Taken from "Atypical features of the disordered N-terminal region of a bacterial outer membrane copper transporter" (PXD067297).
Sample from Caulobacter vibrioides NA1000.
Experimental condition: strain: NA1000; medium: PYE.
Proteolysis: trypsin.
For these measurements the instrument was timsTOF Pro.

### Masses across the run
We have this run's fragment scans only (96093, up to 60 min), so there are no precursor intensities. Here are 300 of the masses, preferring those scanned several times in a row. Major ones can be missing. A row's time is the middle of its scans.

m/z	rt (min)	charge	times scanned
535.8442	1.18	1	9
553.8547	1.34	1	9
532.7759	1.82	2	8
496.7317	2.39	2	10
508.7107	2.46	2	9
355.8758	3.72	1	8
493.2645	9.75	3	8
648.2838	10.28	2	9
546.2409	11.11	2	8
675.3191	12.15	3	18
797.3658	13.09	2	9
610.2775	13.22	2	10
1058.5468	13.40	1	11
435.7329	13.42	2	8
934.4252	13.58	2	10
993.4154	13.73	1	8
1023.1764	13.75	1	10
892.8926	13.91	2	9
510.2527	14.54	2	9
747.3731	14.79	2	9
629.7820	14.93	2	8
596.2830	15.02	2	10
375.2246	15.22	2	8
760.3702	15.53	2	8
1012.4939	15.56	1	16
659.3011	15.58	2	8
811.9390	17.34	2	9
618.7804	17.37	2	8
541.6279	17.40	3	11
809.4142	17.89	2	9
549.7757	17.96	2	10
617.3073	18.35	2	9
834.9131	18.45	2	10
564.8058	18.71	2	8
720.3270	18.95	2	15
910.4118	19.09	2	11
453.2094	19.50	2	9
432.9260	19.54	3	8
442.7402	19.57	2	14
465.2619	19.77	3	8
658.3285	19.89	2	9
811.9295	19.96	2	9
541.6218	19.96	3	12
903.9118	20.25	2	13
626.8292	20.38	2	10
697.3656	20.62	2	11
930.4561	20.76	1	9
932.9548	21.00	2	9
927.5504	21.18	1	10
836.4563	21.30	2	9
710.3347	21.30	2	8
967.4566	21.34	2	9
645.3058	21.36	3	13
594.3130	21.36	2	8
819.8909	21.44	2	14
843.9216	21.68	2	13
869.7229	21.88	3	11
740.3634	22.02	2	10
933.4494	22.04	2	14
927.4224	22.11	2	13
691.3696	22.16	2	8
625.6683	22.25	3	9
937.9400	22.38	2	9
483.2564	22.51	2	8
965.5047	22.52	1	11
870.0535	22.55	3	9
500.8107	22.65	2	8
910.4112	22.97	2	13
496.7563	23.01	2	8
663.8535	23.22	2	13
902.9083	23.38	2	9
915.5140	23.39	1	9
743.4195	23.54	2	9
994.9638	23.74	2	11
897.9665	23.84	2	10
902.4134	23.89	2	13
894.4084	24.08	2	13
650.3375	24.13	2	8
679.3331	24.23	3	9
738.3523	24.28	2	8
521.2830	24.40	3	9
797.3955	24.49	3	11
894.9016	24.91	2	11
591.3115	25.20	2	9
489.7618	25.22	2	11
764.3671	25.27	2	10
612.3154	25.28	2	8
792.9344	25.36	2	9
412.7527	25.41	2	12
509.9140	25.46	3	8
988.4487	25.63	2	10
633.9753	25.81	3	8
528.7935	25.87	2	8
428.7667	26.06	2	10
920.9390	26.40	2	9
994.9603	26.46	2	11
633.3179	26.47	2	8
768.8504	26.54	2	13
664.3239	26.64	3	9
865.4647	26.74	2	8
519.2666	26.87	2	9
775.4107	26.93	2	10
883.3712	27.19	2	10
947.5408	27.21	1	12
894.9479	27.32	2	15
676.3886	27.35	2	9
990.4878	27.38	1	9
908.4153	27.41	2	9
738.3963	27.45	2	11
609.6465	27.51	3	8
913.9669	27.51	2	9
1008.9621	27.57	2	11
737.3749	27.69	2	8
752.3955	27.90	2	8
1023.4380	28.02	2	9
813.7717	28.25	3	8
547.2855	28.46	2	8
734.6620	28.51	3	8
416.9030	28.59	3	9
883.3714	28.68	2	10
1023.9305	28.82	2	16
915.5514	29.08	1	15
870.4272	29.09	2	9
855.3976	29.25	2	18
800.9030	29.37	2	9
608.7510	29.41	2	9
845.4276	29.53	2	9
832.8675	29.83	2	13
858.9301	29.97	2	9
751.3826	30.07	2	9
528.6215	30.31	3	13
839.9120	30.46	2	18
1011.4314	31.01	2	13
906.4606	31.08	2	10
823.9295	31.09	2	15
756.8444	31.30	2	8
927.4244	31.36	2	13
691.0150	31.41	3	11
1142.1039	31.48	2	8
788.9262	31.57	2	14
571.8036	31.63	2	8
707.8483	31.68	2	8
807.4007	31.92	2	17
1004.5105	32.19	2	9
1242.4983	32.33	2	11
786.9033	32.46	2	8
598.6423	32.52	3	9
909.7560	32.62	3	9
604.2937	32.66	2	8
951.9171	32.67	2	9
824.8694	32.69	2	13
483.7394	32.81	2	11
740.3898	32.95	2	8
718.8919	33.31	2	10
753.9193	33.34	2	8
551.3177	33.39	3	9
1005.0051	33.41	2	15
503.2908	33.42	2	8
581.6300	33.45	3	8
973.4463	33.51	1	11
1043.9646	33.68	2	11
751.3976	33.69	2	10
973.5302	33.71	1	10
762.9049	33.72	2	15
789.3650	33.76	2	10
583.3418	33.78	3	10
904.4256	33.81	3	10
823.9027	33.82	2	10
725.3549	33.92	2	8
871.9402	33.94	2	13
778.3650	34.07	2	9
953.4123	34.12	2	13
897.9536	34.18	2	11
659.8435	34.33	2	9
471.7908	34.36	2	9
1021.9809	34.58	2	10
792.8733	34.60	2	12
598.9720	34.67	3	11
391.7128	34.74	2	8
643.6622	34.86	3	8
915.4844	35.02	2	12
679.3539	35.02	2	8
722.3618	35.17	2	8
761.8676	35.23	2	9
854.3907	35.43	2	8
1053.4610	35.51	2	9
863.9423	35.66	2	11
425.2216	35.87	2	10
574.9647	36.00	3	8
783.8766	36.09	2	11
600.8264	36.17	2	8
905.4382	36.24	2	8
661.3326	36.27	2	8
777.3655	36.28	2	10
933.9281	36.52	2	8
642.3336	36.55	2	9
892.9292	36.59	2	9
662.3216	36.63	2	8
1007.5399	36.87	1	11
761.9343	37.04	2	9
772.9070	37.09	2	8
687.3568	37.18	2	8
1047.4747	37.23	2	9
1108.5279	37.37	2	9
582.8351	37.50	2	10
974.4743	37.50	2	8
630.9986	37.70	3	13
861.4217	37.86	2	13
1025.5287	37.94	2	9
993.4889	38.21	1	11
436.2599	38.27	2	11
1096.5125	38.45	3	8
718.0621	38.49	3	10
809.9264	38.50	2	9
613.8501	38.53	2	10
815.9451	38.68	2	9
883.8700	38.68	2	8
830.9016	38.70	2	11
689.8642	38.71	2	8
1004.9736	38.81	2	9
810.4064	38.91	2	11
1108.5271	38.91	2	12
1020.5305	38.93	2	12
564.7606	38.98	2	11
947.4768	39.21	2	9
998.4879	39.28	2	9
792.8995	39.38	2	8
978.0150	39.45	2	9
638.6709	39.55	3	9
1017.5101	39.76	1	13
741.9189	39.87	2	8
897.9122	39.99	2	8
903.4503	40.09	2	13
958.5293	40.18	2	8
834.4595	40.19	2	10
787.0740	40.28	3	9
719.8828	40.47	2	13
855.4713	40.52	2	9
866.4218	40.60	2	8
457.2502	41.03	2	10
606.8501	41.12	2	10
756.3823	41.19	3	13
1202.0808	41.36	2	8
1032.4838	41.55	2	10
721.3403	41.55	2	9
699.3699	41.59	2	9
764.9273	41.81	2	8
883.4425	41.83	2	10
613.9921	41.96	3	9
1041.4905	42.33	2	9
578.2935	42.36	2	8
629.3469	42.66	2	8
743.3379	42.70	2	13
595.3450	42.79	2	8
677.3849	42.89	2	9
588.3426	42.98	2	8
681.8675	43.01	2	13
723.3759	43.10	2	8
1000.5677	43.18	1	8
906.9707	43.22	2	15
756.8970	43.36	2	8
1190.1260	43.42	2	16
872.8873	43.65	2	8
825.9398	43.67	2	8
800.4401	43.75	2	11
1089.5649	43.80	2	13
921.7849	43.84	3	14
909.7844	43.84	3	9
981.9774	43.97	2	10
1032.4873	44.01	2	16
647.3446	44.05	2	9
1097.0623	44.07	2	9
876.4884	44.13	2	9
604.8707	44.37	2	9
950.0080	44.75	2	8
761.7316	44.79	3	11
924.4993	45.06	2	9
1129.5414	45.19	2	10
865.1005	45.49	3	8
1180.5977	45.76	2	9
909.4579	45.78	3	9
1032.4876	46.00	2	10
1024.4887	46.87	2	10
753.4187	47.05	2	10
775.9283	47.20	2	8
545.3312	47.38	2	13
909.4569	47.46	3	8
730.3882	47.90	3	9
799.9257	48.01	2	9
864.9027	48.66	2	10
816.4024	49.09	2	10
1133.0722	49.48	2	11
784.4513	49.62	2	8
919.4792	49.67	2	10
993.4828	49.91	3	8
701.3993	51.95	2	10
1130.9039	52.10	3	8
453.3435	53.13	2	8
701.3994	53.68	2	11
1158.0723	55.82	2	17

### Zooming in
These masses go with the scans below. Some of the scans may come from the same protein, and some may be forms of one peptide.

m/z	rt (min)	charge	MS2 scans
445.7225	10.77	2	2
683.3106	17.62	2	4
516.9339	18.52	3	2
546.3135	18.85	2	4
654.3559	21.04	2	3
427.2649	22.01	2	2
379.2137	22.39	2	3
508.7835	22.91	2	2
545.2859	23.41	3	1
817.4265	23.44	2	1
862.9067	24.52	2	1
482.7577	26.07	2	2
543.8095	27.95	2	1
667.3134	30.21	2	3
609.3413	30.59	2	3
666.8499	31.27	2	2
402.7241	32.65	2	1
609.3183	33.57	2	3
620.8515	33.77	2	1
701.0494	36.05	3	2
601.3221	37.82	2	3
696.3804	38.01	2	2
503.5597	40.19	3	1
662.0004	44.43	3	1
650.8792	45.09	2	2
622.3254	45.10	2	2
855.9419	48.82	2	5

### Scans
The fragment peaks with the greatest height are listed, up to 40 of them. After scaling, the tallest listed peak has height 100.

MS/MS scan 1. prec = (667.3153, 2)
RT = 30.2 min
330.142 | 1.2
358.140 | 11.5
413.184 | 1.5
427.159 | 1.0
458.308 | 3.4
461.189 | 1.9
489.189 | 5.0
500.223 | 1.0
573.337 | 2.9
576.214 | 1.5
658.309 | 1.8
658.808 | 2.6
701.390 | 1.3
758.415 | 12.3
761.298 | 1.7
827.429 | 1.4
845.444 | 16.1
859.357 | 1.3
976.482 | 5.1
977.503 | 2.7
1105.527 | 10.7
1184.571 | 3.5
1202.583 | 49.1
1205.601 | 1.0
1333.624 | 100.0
Possible identities:
1. MPEMSGQDLVAR [high]
Peak annotations: a3 330.142 | b3 358.140 | y4 458.308 | a4 461.189 | b4 489.189 | y5 573.337 | b5 576.214 | p-H2O^2 658.309 | p-NH3^2 658.808 | y6 701.390 | y7 758.415 | b7 761.298 | y8-H2O 827.429 | y8 845.444 | y9 976.482 | y10 1105.527 | y11-H2O 1184.571 | y11 1202.583 | p 1333.624

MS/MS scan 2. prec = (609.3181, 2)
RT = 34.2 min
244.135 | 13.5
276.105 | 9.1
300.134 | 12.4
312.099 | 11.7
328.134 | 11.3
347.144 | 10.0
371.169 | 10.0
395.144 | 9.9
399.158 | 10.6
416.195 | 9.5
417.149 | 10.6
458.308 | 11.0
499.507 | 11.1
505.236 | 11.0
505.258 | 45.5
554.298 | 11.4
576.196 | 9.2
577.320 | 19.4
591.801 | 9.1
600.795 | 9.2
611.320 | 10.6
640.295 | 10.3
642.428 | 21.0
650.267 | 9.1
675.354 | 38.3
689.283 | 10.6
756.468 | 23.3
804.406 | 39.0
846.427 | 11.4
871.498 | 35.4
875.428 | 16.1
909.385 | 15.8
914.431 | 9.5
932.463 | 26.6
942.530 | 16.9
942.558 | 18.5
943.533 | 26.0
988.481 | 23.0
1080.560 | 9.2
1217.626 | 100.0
Possible identities:
1. M[+15.9949]QADNLAALVR [high]
Peak annotations: b2 276.105 | b3 347.144 | y4 458.308 | p-CH4SO^2 577.320 | p-NH3^2 600.795 | y6 642.428 | b6 689.283 | y7 756.468 | y8 871.498 | y9 942.530 | p 1217.626

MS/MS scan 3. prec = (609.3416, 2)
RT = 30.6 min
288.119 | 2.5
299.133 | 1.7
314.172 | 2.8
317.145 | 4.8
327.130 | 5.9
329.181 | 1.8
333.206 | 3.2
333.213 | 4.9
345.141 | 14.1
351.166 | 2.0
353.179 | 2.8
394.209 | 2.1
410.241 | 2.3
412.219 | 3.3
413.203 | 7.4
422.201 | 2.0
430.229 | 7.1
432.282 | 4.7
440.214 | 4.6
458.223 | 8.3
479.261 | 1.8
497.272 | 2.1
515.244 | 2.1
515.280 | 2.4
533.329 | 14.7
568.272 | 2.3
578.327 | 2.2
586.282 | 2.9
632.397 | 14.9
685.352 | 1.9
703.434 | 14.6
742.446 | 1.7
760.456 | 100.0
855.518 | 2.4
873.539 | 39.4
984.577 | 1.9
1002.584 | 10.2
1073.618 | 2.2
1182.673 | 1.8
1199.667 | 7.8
Possible identities:
1. GSAELGAVTVSVK [high]
Peak annotations: int(SAE) 288.119 | int(AEL) 314.172 | a4 317.145 | b4-H2O 327.130 | int(GAVT) 329.181 | y3 333.213 | b4 345.141 | a5 430.229 | y4 432.282 | b5-H2O 440.214 | b5 458.223 | b6 515.244 | y5 533.329 | b7-H2O 568.272 | b7 586.282 | y6 632.397 | b8 685.352 | y7 703.434 | y8-H2O 742.446 | y8 760.456 | y9 873.539 | y10-H2O 984.577 | y10 1002.584 | y11 1073.618

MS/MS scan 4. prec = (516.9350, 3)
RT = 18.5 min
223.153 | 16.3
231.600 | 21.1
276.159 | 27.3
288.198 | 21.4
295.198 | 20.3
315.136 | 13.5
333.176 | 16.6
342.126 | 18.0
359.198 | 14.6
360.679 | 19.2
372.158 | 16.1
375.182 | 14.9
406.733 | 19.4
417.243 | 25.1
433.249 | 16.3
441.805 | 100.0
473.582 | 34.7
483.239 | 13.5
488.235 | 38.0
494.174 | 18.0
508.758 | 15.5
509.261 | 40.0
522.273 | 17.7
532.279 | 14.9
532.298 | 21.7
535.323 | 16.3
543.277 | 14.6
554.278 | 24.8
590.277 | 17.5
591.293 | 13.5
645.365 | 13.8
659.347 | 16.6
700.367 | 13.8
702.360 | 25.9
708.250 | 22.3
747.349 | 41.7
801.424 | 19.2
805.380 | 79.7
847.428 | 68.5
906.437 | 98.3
Possible identities:
1. MTHIAHGVITPDEK [fairly high]
Peak annotations: y2 276.159 | b4 483.239 | y4 488.235 | b10-H2O^2 522.273 | b5 554.278 | y13-H2O^2 700.367 | y6 702.360 | y7 801.424 | b8 847.428

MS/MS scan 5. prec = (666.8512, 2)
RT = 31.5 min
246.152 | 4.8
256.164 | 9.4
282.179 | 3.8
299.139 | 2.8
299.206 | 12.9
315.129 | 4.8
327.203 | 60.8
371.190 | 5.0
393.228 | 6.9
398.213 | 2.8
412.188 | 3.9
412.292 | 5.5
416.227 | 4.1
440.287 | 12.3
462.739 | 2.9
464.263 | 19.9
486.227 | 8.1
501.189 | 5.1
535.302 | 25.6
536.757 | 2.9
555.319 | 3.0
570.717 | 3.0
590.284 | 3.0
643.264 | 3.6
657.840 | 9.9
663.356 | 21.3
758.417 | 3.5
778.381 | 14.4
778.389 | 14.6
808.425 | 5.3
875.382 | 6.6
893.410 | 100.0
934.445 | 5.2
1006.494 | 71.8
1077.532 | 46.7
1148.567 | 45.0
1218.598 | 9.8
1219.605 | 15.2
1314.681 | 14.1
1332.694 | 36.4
Possible identities:
1. LAAAIDDQAAFAR [high]
Peak annotations: y2 246.152 | b3 256.164 | a4 299.206 | int(DQA) 315.129 | b4 327.203 | int(AAID) 371.190 | y3 393.228 | a5 412.292 | b5 440.287 | y4 464.263 | y5 535.302 | b6 555.319 | p-H2O^2 657.840 | y6 663.356 | y7 778.381 | y8 893.410 | y9 1006.494 | y10 1077.532 | y11 1148.567 | y12 1219.605 | p 1332.694

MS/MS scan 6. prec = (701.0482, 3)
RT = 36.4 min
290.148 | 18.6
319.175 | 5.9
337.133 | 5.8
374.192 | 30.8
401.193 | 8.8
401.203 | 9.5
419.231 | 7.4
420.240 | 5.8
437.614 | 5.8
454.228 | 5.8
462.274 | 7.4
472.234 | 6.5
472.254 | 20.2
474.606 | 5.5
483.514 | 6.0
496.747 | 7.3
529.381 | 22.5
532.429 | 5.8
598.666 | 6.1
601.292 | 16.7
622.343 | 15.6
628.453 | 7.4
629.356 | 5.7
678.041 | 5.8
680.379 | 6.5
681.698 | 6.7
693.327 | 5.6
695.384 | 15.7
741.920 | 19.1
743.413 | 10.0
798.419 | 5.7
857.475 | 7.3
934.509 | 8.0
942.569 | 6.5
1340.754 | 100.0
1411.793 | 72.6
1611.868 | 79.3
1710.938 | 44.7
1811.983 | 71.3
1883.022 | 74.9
Possible identities:
1. AFATVEAAPVSDDQAVILKR [high]
Peak annotations: b3 290.148 | int(ATVE) 401.203 | int(FATV) 419.231 | b5-H2O 472.254 | y4 529.381 | b6-H2O 601.292 | y5 628.453 | y14^2 741.920 | y8 942.569 | y12 1340.754 | y13 1411.793 | y15 1611.868 | y16 1710.938 | y17 1811.983 | y18 1883.022

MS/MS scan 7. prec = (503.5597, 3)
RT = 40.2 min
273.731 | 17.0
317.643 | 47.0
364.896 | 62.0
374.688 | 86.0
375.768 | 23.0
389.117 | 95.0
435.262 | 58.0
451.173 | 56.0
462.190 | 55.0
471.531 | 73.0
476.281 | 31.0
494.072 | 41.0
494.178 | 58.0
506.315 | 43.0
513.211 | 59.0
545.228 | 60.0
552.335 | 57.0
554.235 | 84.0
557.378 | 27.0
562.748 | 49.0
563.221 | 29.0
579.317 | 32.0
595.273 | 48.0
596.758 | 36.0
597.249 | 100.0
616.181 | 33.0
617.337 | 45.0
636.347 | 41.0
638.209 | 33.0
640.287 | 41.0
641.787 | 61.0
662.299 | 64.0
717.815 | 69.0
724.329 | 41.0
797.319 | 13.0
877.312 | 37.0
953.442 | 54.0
Possible identities: no confident match

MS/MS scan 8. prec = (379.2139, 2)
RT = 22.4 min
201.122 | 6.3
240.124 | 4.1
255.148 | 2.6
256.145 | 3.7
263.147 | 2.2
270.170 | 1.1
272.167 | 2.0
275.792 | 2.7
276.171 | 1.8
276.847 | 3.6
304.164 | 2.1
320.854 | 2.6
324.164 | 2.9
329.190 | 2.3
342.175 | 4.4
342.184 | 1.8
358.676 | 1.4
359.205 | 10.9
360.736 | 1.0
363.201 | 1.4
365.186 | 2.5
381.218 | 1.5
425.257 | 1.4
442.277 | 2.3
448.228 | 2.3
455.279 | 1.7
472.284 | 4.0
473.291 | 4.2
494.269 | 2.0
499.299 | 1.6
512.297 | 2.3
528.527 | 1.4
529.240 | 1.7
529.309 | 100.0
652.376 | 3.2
Possible identities:
1. DLGISPR [high]
Peak annotations: a2 201.122 | y2-NH3 255.148 | y2 272.167 | y3-NH3 342.175 | y3 359.205 | b4-H2O 381.218 | y4 472.284 | y5 529.309

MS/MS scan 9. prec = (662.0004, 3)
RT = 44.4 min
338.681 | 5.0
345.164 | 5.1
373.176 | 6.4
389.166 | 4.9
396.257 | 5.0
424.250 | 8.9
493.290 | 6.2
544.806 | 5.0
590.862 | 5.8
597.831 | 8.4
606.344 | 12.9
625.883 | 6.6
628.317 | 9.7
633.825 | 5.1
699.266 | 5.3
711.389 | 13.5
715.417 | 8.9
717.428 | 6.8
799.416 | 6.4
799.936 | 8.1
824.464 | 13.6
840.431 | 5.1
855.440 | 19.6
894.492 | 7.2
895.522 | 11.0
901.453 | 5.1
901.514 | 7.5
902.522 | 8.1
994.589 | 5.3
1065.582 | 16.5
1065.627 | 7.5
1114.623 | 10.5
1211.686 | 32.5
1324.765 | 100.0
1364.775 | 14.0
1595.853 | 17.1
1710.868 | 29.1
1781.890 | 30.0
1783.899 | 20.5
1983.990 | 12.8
Possible identities:
1. TTADC[+57.0215]ADALAVAITHANLR [high]
Peak annotations: b4 389.166 | y6 711.389 | y7 824.464 | y8 895.522 | y9 994.589 | y10 1065.627 | y13 1364.775 | y15 1595.853 | y16 1710.868 | y17 1781.890
Probable second peptide in the scan: IPNVSVNMPLIK [z=2] - y6 715.417 | b8 855.440 | b10 1065.582 | y11 1211.686

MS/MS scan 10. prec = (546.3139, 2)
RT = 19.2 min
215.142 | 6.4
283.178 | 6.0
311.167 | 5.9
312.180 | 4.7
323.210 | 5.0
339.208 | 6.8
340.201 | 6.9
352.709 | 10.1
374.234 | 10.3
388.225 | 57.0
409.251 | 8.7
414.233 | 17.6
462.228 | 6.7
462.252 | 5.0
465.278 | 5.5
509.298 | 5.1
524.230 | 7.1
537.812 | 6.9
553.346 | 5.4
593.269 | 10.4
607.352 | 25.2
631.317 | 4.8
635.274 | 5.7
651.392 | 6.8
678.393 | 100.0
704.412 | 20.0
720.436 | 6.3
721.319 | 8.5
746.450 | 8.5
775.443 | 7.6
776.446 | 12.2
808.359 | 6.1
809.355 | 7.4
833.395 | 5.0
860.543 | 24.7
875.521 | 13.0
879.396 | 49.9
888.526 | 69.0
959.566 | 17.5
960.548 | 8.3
Possible identities:
1. APAKPAAAPLAGG [high]
Peak annotations: b9^2 388.225 | y5 414.233 | b5 465.278 | b7 607.352 | b8 678.393 | b9 775.443 | b10 888.526 | b11 959.566
Probable second peptide in the scan: TIASQMESAR [z=2] - y4 462.228 | y5 593.269 | y7 808.359 | y8 879.396

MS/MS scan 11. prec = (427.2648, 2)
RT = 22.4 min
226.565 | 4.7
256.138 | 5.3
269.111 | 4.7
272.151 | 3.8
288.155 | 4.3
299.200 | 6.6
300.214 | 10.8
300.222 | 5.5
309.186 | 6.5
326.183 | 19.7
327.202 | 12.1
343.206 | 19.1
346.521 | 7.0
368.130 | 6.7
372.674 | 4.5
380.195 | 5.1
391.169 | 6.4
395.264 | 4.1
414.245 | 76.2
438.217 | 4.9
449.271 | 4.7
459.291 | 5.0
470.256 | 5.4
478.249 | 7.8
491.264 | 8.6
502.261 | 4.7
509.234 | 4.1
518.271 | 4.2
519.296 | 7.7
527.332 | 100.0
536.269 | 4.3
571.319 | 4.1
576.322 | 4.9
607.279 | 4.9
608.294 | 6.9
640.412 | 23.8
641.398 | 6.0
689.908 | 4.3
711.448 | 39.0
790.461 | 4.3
Possible identities:
1. AAALIAPAR [high]
Peak annotations: y3-NH3 326.183 | b4 327.202 | y3 343.206 | int(LIAP) 395.264 | y4 414.245 | y5 527.332 | y6 640.412 | y7 711.448

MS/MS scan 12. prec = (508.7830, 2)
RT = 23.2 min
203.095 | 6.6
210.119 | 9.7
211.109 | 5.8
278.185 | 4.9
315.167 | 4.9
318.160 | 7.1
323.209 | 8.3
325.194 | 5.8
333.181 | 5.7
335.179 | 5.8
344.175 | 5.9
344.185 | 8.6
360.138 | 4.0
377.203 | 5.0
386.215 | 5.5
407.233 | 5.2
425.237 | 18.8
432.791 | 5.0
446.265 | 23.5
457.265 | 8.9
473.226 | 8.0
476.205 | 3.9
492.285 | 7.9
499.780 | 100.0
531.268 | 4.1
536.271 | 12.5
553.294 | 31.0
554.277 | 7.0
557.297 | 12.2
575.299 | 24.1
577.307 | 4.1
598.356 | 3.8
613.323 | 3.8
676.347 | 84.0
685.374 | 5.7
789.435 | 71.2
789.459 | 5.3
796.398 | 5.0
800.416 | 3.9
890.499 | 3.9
Possible identities:
1. QVITEIEGK [high]
Peak annotations: b2-NH3 211.109 | y3-H2O 315.167 | b3-H2O 323.209 | y3 333.181 | y7-H2O^2 386.215 | b4-NH3 425.237 | y4 446.265 | int(ITEI) 457.265 | int(TEIE) 473.226 | p-H2O^2 499.780 | b5-H2O 553.294 | b5-NH3 554.277 | y5-H2O 557.297 | y5 575.299 | y6 676.347 | y7 789.435 | b7-NH3 796.398

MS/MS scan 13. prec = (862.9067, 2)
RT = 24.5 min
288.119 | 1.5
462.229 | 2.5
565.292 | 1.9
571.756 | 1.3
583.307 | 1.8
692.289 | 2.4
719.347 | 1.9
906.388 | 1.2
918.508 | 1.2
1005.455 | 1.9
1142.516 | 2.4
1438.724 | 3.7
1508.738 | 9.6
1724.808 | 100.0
Possible identities:
1. TDAPVVHVVDDDESAR [high]
Peak annotations: b3 288.119 | y4 462.229 | b6-H2O 565.292 | y10^2 571.756 | b6 583.307 | y6 692.289 | y13^2 719.347 | y8 906.388 | b9 918.508 | y9 1005.455 | y10 1142.516 | y14 1508.738 | p 1724.808

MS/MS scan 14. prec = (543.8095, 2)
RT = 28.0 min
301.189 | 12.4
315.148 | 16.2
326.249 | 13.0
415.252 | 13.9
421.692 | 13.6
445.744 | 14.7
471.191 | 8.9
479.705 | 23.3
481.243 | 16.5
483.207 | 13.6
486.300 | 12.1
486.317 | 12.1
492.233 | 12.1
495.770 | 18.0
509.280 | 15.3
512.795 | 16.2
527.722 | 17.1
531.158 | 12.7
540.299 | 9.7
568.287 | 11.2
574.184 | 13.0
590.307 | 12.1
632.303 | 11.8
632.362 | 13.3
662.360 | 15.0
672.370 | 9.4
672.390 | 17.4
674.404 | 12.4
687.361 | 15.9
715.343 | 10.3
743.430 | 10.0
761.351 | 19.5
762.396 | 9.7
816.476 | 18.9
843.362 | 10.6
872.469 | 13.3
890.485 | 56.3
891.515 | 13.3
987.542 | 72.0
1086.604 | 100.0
Possible identities:
1. VPFAWGKPGK [high]
Peak annotations: y3 301.189 | int(AWG) 315.148 | y8^2 445.744 | y5 486.300 | y6 672.390 | int(PFAWGK) 687.361 | y7 743.430 | y8 890.485 | y9 987.542 | p 1086.604

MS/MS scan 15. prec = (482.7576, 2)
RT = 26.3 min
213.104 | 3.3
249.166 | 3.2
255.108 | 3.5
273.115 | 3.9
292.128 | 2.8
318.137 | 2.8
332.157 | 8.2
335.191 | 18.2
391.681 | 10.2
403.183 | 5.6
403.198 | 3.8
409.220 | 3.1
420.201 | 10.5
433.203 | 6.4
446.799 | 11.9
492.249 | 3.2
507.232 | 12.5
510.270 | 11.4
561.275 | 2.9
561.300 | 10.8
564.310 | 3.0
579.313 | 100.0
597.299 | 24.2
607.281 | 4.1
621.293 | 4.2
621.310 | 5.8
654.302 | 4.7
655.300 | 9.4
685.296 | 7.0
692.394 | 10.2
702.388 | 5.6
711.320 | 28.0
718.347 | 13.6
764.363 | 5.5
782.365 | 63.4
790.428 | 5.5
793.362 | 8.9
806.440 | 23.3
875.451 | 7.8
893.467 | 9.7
Possible identities:
1. ASNLPFSTK [high]
Peak annotations: b3-H2O 255.108 | b3 273.115 | int(PFS) 332.157 | y3 335.191 | int(PFST) 433.203 | y5-H2O 561.300 | y5 579.313 | y6 692.394 | y7 806.440 | y8-H2O 875.451 | y8 893.467
Probable second peptide in the scan: AIAGFSGGMR [z=2] - y4 420.201 | y5 507.232 | y6 654.302 | y7 711.320

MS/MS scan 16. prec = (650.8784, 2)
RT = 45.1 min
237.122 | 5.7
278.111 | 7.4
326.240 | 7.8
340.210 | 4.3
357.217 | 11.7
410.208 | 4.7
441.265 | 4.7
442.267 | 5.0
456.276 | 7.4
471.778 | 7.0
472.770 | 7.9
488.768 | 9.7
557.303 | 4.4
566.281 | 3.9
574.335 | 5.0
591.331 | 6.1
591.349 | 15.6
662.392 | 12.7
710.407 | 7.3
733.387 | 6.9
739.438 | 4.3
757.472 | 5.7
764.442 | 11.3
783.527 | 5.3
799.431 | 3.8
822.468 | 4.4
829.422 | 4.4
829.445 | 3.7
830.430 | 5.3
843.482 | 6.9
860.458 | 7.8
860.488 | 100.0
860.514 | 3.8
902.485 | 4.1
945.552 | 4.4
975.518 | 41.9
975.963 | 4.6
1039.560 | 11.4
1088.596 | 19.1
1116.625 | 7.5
Possible identities:
1. VIIDPTAPLSFK [fairly high]
Peak annotations: b3 326.240 | b4 441.265 | y5 591.349 | y6 662.392 | b7 710.407 | y8 860.488 | y9 975.518 | y10 1088.596

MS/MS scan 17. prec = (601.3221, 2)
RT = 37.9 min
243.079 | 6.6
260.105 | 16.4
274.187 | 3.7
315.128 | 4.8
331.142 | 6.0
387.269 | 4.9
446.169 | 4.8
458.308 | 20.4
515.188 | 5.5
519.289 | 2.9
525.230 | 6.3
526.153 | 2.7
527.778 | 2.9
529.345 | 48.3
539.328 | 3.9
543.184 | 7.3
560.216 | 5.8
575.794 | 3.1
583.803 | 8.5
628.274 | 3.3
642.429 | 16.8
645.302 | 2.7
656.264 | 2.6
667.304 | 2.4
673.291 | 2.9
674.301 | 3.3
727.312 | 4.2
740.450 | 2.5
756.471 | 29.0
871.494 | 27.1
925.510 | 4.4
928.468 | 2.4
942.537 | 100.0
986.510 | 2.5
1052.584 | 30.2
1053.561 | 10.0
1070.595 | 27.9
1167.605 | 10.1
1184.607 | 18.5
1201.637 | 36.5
Against scan 2, the neutral mass is about 15.99 Da lighter. The peaks in common include scan 2's y4, y6, y7, y8 and y9. Shifted by that mass: scan 2's b2 to 260.105, b6 to 673.291.
Possible identities:
1. MQADNLAALVR [high]
Peak annotations: b2-NH3 243.079 | b2 260.105 | y2 274.187 | int(QAD) 315.128 | b3 331.142 | y3 387.269 | b4 446.169 | y4 458.308 | y5 529.345 | b5-NH3 543.184 | b5 560.216 | y6 642.429 | a6 645.302 | b6-NH3 656.264 | b6 673.291 | b7-NH3 727.312 | y7 756.471 | y8 871.494 | y9-NH3 925.510 | y9 942.537 | y10-H2O 1052.584 | y10-NH3 1053.561 | y10 1070.595 | p 1201.637

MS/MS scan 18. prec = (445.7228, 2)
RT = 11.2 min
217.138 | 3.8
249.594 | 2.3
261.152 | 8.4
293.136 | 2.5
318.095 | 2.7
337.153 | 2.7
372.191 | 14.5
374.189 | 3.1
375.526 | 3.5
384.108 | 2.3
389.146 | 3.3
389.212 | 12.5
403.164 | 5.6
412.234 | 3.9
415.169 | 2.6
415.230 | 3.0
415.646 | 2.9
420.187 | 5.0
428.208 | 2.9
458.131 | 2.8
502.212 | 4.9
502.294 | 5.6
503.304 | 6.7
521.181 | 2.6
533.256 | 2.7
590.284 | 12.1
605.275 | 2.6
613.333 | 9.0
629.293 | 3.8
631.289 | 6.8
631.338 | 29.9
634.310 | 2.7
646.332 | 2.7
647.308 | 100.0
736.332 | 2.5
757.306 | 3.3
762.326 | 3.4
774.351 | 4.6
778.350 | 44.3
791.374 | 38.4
Possible identities:
1. VC[+57.0215]ELQGGK [high]
Peak annotations: y3 261.152 | b3 389.146 | y4 389.212 | int(C[+57.0215]EL) 403.164 | y5 502.294 | y6-H2O 613.333 | y6 631.338 | y7 791.374

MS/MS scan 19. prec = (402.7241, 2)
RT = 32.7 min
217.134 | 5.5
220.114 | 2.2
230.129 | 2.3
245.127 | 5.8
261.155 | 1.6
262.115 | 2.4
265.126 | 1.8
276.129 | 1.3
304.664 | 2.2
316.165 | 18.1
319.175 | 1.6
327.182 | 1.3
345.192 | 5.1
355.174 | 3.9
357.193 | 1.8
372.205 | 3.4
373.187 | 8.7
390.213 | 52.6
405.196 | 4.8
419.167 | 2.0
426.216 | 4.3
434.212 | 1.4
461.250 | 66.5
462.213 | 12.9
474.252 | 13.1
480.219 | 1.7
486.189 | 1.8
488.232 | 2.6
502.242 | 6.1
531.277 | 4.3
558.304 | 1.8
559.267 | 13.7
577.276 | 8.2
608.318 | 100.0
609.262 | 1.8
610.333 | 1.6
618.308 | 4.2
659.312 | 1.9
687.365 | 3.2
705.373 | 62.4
Relative to scan 14, the neutral mass is about 282.17 Da lighter. Moved by the same mass, divided by the ion's charge: scan 14's y6 to 390.213 (y3 here), y7 to 461.250 (y4 here), y8 to 608.318 (y5 here), y8^2 to 304.664 (y5^2 here), y9 to 705.373 (y6 here).
Possible identities:
1. VPFAWGK [high]
Peak annotations: int(PF-CO) 217.134 | int(PF) 245.127 | y5^2 304.664 | int(PFA) 316.165 | y3-H2O 372.205 | y3-NH3 373.187 | y3 390.213 | y4 461.250 | int(FAWG) 462.213 | int(PFAW) 502.242 | int(PFAWG) 559.267 | y5 608.318 | y6 705.373

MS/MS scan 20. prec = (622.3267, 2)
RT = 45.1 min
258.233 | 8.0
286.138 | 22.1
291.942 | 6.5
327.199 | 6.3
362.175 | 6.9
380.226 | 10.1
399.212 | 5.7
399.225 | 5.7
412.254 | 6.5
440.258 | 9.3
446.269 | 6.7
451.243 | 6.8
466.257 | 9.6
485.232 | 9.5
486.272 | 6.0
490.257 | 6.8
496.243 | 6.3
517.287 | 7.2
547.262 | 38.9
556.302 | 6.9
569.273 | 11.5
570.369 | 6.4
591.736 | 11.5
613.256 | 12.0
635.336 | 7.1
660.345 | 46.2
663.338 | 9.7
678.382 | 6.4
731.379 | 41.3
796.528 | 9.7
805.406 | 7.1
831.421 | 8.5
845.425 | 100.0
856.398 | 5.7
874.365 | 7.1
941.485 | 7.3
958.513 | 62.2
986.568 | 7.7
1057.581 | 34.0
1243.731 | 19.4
Possible identities:
1. DAVLNALWADR [high]
Peak annotations: b3 286.138 | int(VLN) 327.199 | b4 399.225 | int(LNAL) 412.254 | b5-NH3 496.243 | y4 547.262 | y10-NH3^2 556.302 | y5 660.345 | y6 731.379 | y7 845.425 | y8-NH3 941.485 | y8 958.513 | y9 1057.581

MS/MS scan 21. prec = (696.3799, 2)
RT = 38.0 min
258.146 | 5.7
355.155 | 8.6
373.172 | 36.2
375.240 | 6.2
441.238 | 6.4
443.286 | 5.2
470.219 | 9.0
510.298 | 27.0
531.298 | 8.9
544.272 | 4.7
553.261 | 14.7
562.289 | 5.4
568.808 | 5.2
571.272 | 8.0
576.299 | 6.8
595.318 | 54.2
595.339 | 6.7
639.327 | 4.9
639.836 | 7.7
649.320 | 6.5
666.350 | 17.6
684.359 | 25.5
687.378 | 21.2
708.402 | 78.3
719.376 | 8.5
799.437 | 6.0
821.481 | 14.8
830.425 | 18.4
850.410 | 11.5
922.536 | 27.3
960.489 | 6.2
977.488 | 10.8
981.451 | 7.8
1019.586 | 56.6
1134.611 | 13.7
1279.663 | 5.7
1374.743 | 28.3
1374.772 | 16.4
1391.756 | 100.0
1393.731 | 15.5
Possible identities:
1. LGSDPTIIYGISR [high]
Peak annotations: b3 258.146 | b4-H2O 355.155 | b4 373.172 | y3 375.240 | b5 470.219 | y9^2 510.298 | b6-H2O 553.261 | b6 571.272 | y5 595.318 | y12^2 639.836 | b7-H2O 666.350 | b7 684.359 | p-H2O^2 687.378 | y6 708.402 | y7 821.481 | y8 922.536 | b9 960.489 | y9 1019.586 | y10 1134.611 | p 1391.756

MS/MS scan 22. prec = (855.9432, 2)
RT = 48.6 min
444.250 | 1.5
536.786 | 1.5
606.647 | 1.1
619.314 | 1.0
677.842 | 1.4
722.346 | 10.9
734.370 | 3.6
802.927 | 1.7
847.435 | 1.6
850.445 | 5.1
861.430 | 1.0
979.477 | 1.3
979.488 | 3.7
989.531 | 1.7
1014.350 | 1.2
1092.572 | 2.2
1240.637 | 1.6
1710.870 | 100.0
Possible identities:
1. SGVIDFLEKPFSESR [fairly high]
Peak annotations: b6 619.314 | y11^2 677.842 | y6 722.346 | y12^2 734.370 | p-NH3^2 847.435 | y7 850.445 | b8 861.430 | y8 979.488 | b9 989.531 | y9 1092.572 | p 1710.870

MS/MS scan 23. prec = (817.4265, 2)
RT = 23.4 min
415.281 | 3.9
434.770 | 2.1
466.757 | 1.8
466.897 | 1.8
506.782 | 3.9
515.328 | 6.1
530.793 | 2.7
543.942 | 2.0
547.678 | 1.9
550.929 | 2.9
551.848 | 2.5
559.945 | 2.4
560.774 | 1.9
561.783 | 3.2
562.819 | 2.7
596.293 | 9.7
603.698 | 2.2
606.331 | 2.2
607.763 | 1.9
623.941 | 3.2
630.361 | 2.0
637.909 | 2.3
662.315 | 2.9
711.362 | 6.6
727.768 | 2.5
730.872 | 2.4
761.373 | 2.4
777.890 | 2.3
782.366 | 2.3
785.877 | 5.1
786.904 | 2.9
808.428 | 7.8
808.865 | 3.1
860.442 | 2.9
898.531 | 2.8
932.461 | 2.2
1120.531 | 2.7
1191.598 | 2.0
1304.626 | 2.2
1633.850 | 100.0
Possible identities:
1. IVVMATHDHDLVQR [fairly high]
Peak annotations: y4 515.328 | y9^2 560.774 | y10^2 596.293 | y5 630.361 | y12^2 711.362 | p-H2O^2 808.428 | y9 1120.531 | y10 1191.598 | y11-H2O 1304.626 | p 1633.850

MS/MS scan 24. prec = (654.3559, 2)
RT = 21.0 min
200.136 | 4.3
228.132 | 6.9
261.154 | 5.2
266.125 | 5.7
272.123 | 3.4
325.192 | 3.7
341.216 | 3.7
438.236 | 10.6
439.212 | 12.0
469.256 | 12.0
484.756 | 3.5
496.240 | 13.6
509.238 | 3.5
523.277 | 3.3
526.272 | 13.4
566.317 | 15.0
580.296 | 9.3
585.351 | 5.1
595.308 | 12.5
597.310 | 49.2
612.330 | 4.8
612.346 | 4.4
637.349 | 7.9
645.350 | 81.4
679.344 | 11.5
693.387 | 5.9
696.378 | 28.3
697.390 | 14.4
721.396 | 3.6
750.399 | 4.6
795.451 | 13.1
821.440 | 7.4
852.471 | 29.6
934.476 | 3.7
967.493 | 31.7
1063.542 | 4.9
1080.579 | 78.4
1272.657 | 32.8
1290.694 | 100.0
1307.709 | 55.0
Possible identities:
1. QVLDGVVAGHANK [high]
Peak annotations: a2 200.136 | b2 228.132 | y2 261.154 | int(AGH) 266.125 | int(DGV) 272.123 | b3 341.216 | b4-H2O 438.236 | b4-NH3 439.212 | y4 469.256 | b5-NH3 496.240 | y5-NH3 509.238 | y5 526.272 | b6-NH3 595.308 | y6 597.310 | b6 612.330 | p-H2O^2 645.350 | y7-NH3 679.344 | b7-H2O 693.387 | y7 696.378 | y8 795.451 | b9-H2O 821.440 | y9 852.471 | y10 967.493 | y11-NH3 1063.542 | y11 1080.579 | p 1307.709

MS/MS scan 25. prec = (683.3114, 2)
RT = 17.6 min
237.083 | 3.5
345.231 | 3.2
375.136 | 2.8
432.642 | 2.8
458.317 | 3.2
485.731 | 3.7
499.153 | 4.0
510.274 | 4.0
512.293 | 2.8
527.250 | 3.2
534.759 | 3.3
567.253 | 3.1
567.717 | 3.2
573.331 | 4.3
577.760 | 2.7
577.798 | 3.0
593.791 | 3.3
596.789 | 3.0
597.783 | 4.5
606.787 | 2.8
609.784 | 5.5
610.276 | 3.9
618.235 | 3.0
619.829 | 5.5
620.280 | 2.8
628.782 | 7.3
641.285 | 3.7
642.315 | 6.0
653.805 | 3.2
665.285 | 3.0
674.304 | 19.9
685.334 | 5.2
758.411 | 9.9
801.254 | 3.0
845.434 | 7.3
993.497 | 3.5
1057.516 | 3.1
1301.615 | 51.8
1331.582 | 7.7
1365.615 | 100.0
Compared with scan 1, this peptide measures about 31.99 Da heavier. Recurring here: that scan's y4, y5, y7 and y8.
Possible identities:
1. M[+15.9949]PEM[+15.9949]SGQDLVAR [fairly high]
Peak annotations: y4 458.317 | y5 573.331 | y11^2 609.784 | p-H2O^2 674.304 | y7 758.411 | y8 845.434 | y10-CH4SO 1057.516

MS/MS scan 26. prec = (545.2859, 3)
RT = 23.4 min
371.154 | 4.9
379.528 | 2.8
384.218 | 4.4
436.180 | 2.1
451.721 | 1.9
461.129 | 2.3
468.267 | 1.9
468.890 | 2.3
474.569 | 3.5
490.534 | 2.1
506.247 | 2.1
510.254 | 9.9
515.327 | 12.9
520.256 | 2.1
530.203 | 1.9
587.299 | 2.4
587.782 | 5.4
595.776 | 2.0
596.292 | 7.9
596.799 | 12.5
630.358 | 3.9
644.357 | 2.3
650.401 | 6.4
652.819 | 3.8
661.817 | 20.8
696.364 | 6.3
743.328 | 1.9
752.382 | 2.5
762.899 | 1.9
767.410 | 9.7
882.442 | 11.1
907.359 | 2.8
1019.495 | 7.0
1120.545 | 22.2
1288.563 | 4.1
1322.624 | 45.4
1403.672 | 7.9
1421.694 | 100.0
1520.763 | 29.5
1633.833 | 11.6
The same neutral mass as scan 23, in a different charge state and at about the same time. Recurring here: that scan's y4, y5, y9 and y10^2.
Possible identities:
1. IVVMATHDHDLVQR [high]
Peak annotations: y12^3 474.569 | y8^2 510.254 | y4 515.327 | y10-NH3^2 587.782 | y10^2 596.292 | y5 630.358 | y11-H2O^2 652.819 | y11^2 661.817 | y6 767.410 | y7 882.442 | y8 1019.495 | y9 1120.545 | y11 1322.624 | y12-H2O 1403.672 | y12 1421.694 | y13 1520.763

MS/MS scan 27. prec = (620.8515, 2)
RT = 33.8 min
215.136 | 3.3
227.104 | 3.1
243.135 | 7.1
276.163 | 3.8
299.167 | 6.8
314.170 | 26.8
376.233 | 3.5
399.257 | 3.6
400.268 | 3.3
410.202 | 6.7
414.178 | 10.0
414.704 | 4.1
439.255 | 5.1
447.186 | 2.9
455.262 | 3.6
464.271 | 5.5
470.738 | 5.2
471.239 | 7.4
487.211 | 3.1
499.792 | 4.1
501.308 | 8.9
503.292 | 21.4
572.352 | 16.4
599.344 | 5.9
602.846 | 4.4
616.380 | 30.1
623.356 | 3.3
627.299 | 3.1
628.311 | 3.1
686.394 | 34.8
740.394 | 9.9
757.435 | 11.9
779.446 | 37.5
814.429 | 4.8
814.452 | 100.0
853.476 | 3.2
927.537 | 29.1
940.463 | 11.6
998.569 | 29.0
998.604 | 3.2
Possible identities:
1. LEAIGANALGGVR [high]
Peak annotations: a2 215.136 | b2 243.135 | b3 314.170 | y10^2 464.271 | y11^2 499.792 | y5 501.308 | y6 572.352 | y7 686.394 | b8 740.394 | y8 757.435 | y9 814.452 | b9 853.476 | y10 927.537 | y11 998.569

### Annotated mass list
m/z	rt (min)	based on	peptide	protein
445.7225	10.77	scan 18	VC[+57.0215]ELQGGK	ABC-type polysaccharide/polyol phosphate transport system, ATPase component (A0A0H3C5B4)
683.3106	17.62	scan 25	M[+15.9949]PEM[+15.9949]SGQDLVAR	fixJ
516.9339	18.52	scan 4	MTHIAHGVITPDEK	ruvC
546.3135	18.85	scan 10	APAKPAAAPLAGG	mltG
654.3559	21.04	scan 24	QVLDGVVAGHANK	fixJ
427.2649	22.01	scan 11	AAALIAPAR	ruvC
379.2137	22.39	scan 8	DLGISPR	fixJ
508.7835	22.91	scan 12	QVITEIEGK	Cobaltochelatase subunit CobT (A0A0H3C7M1)
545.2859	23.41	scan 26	IVVMATHDHDLVQR	ABC-type polysaccharide/polyol phosphate transport system, ATPase component (A0A0H3C5B4)
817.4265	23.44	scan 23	IVVMATHDHDLVQR	ABC-type polysaccharide/polyol phosphate transport system, ATPase component (A0A0H3C5B4)
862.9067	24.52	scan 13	TDAPVVHVVDDDESAR	fixJ
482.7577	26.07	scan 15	ASNLPFSTK	mltG
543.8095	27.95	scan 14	VPFAWGKPGK	Periplasmic protein (A0A0H3CCI1)
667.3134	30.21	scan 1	MPEMSGQDLVAR	fixJ
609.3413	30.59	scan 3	GSAELGAVTVSVK	Periplasmic protein (A0A0H3CCI1)
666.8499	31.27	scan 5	LAAAIDDQAAFAR	Cobaltochelatase subunit CobT (A0A0H3C7M1)
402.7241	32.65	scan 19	VPFAWGK	Periplasmic protein (A0A0H3CCI1)
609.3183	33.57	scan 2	M[+15.9949]QADNLAALVR	fixJ
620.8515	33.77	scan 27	LEAIGANALGGVR	Cobaltochelatase subunit CobT (A0A0H3C7M1)
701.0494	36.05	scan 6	AFATVEAAPVSDDQAVILKR	fixJ
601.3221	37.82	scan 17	MQADNLAALVR	fixJ
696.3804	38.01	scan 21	LGSDPTIIYGISR	mltG
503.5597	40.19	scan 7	unknown	-
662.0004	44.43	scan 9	TTADC[+57.0215]ADALAVAITHANLR	ruvC
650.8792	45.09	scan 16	VIIDPTAPLSFK	Cobaltochelatase subunit CobT (A0A0H3C7M1)
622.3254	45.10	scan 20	DAVLNALWADR	mltG
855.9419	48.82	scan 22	SGVIDFLEKPFSESR	fixJ

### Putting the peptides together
- Scans 1, 2, 6, 8, 13, 17, 22, 24 and 25: 7 peptides of Two-component response regulator FixJ (fixJ, A0A0H3C6K9). These scans cover residues 2-17, 58-69, 97-111, 119-138, 148-160, 165-171 and 184-194 of its 202 residues.
- Scans 3, 14 and 19: 3 peptides of Periplasmic protein (CCNA_03156, A0A0H3CCI1). These scans cover residues 144-153 and 159-171 of its 171 residues.
- Scans 4, 9 and 11: 3 peptides of Crossover junction endodeoxyribonuclease RuvC (ruvC, Q9A3G6). These scans cover residues 33-46, 94-102 and 144-162 of its 169 residues.
- Scans 5, 12, 16 and 27: 4 peptides of Cobaltochelatase subunit CobT (CCNA_00708, A0A0H3C7M1). These scans cover residues 103-115, 187-199, 384-395 and 559-567 of its 642 residues.
- Scans 10, 15, 20 and 21: 4 peptides of Endolytic murein transglycosylase (mltG, A0A0H3C7B6). These scans cover residues 197-216, 253-265 and 354-366 of its 366 residues.
- Scans 18, 23 and 26: 2 peptides of ABC-type polysaccharide/polyol phosphate transport system, ATPase component (CCNA_00670, A0A0H3C5B4). These scans cover residues 206-219 and 224-231 of its 250 residues.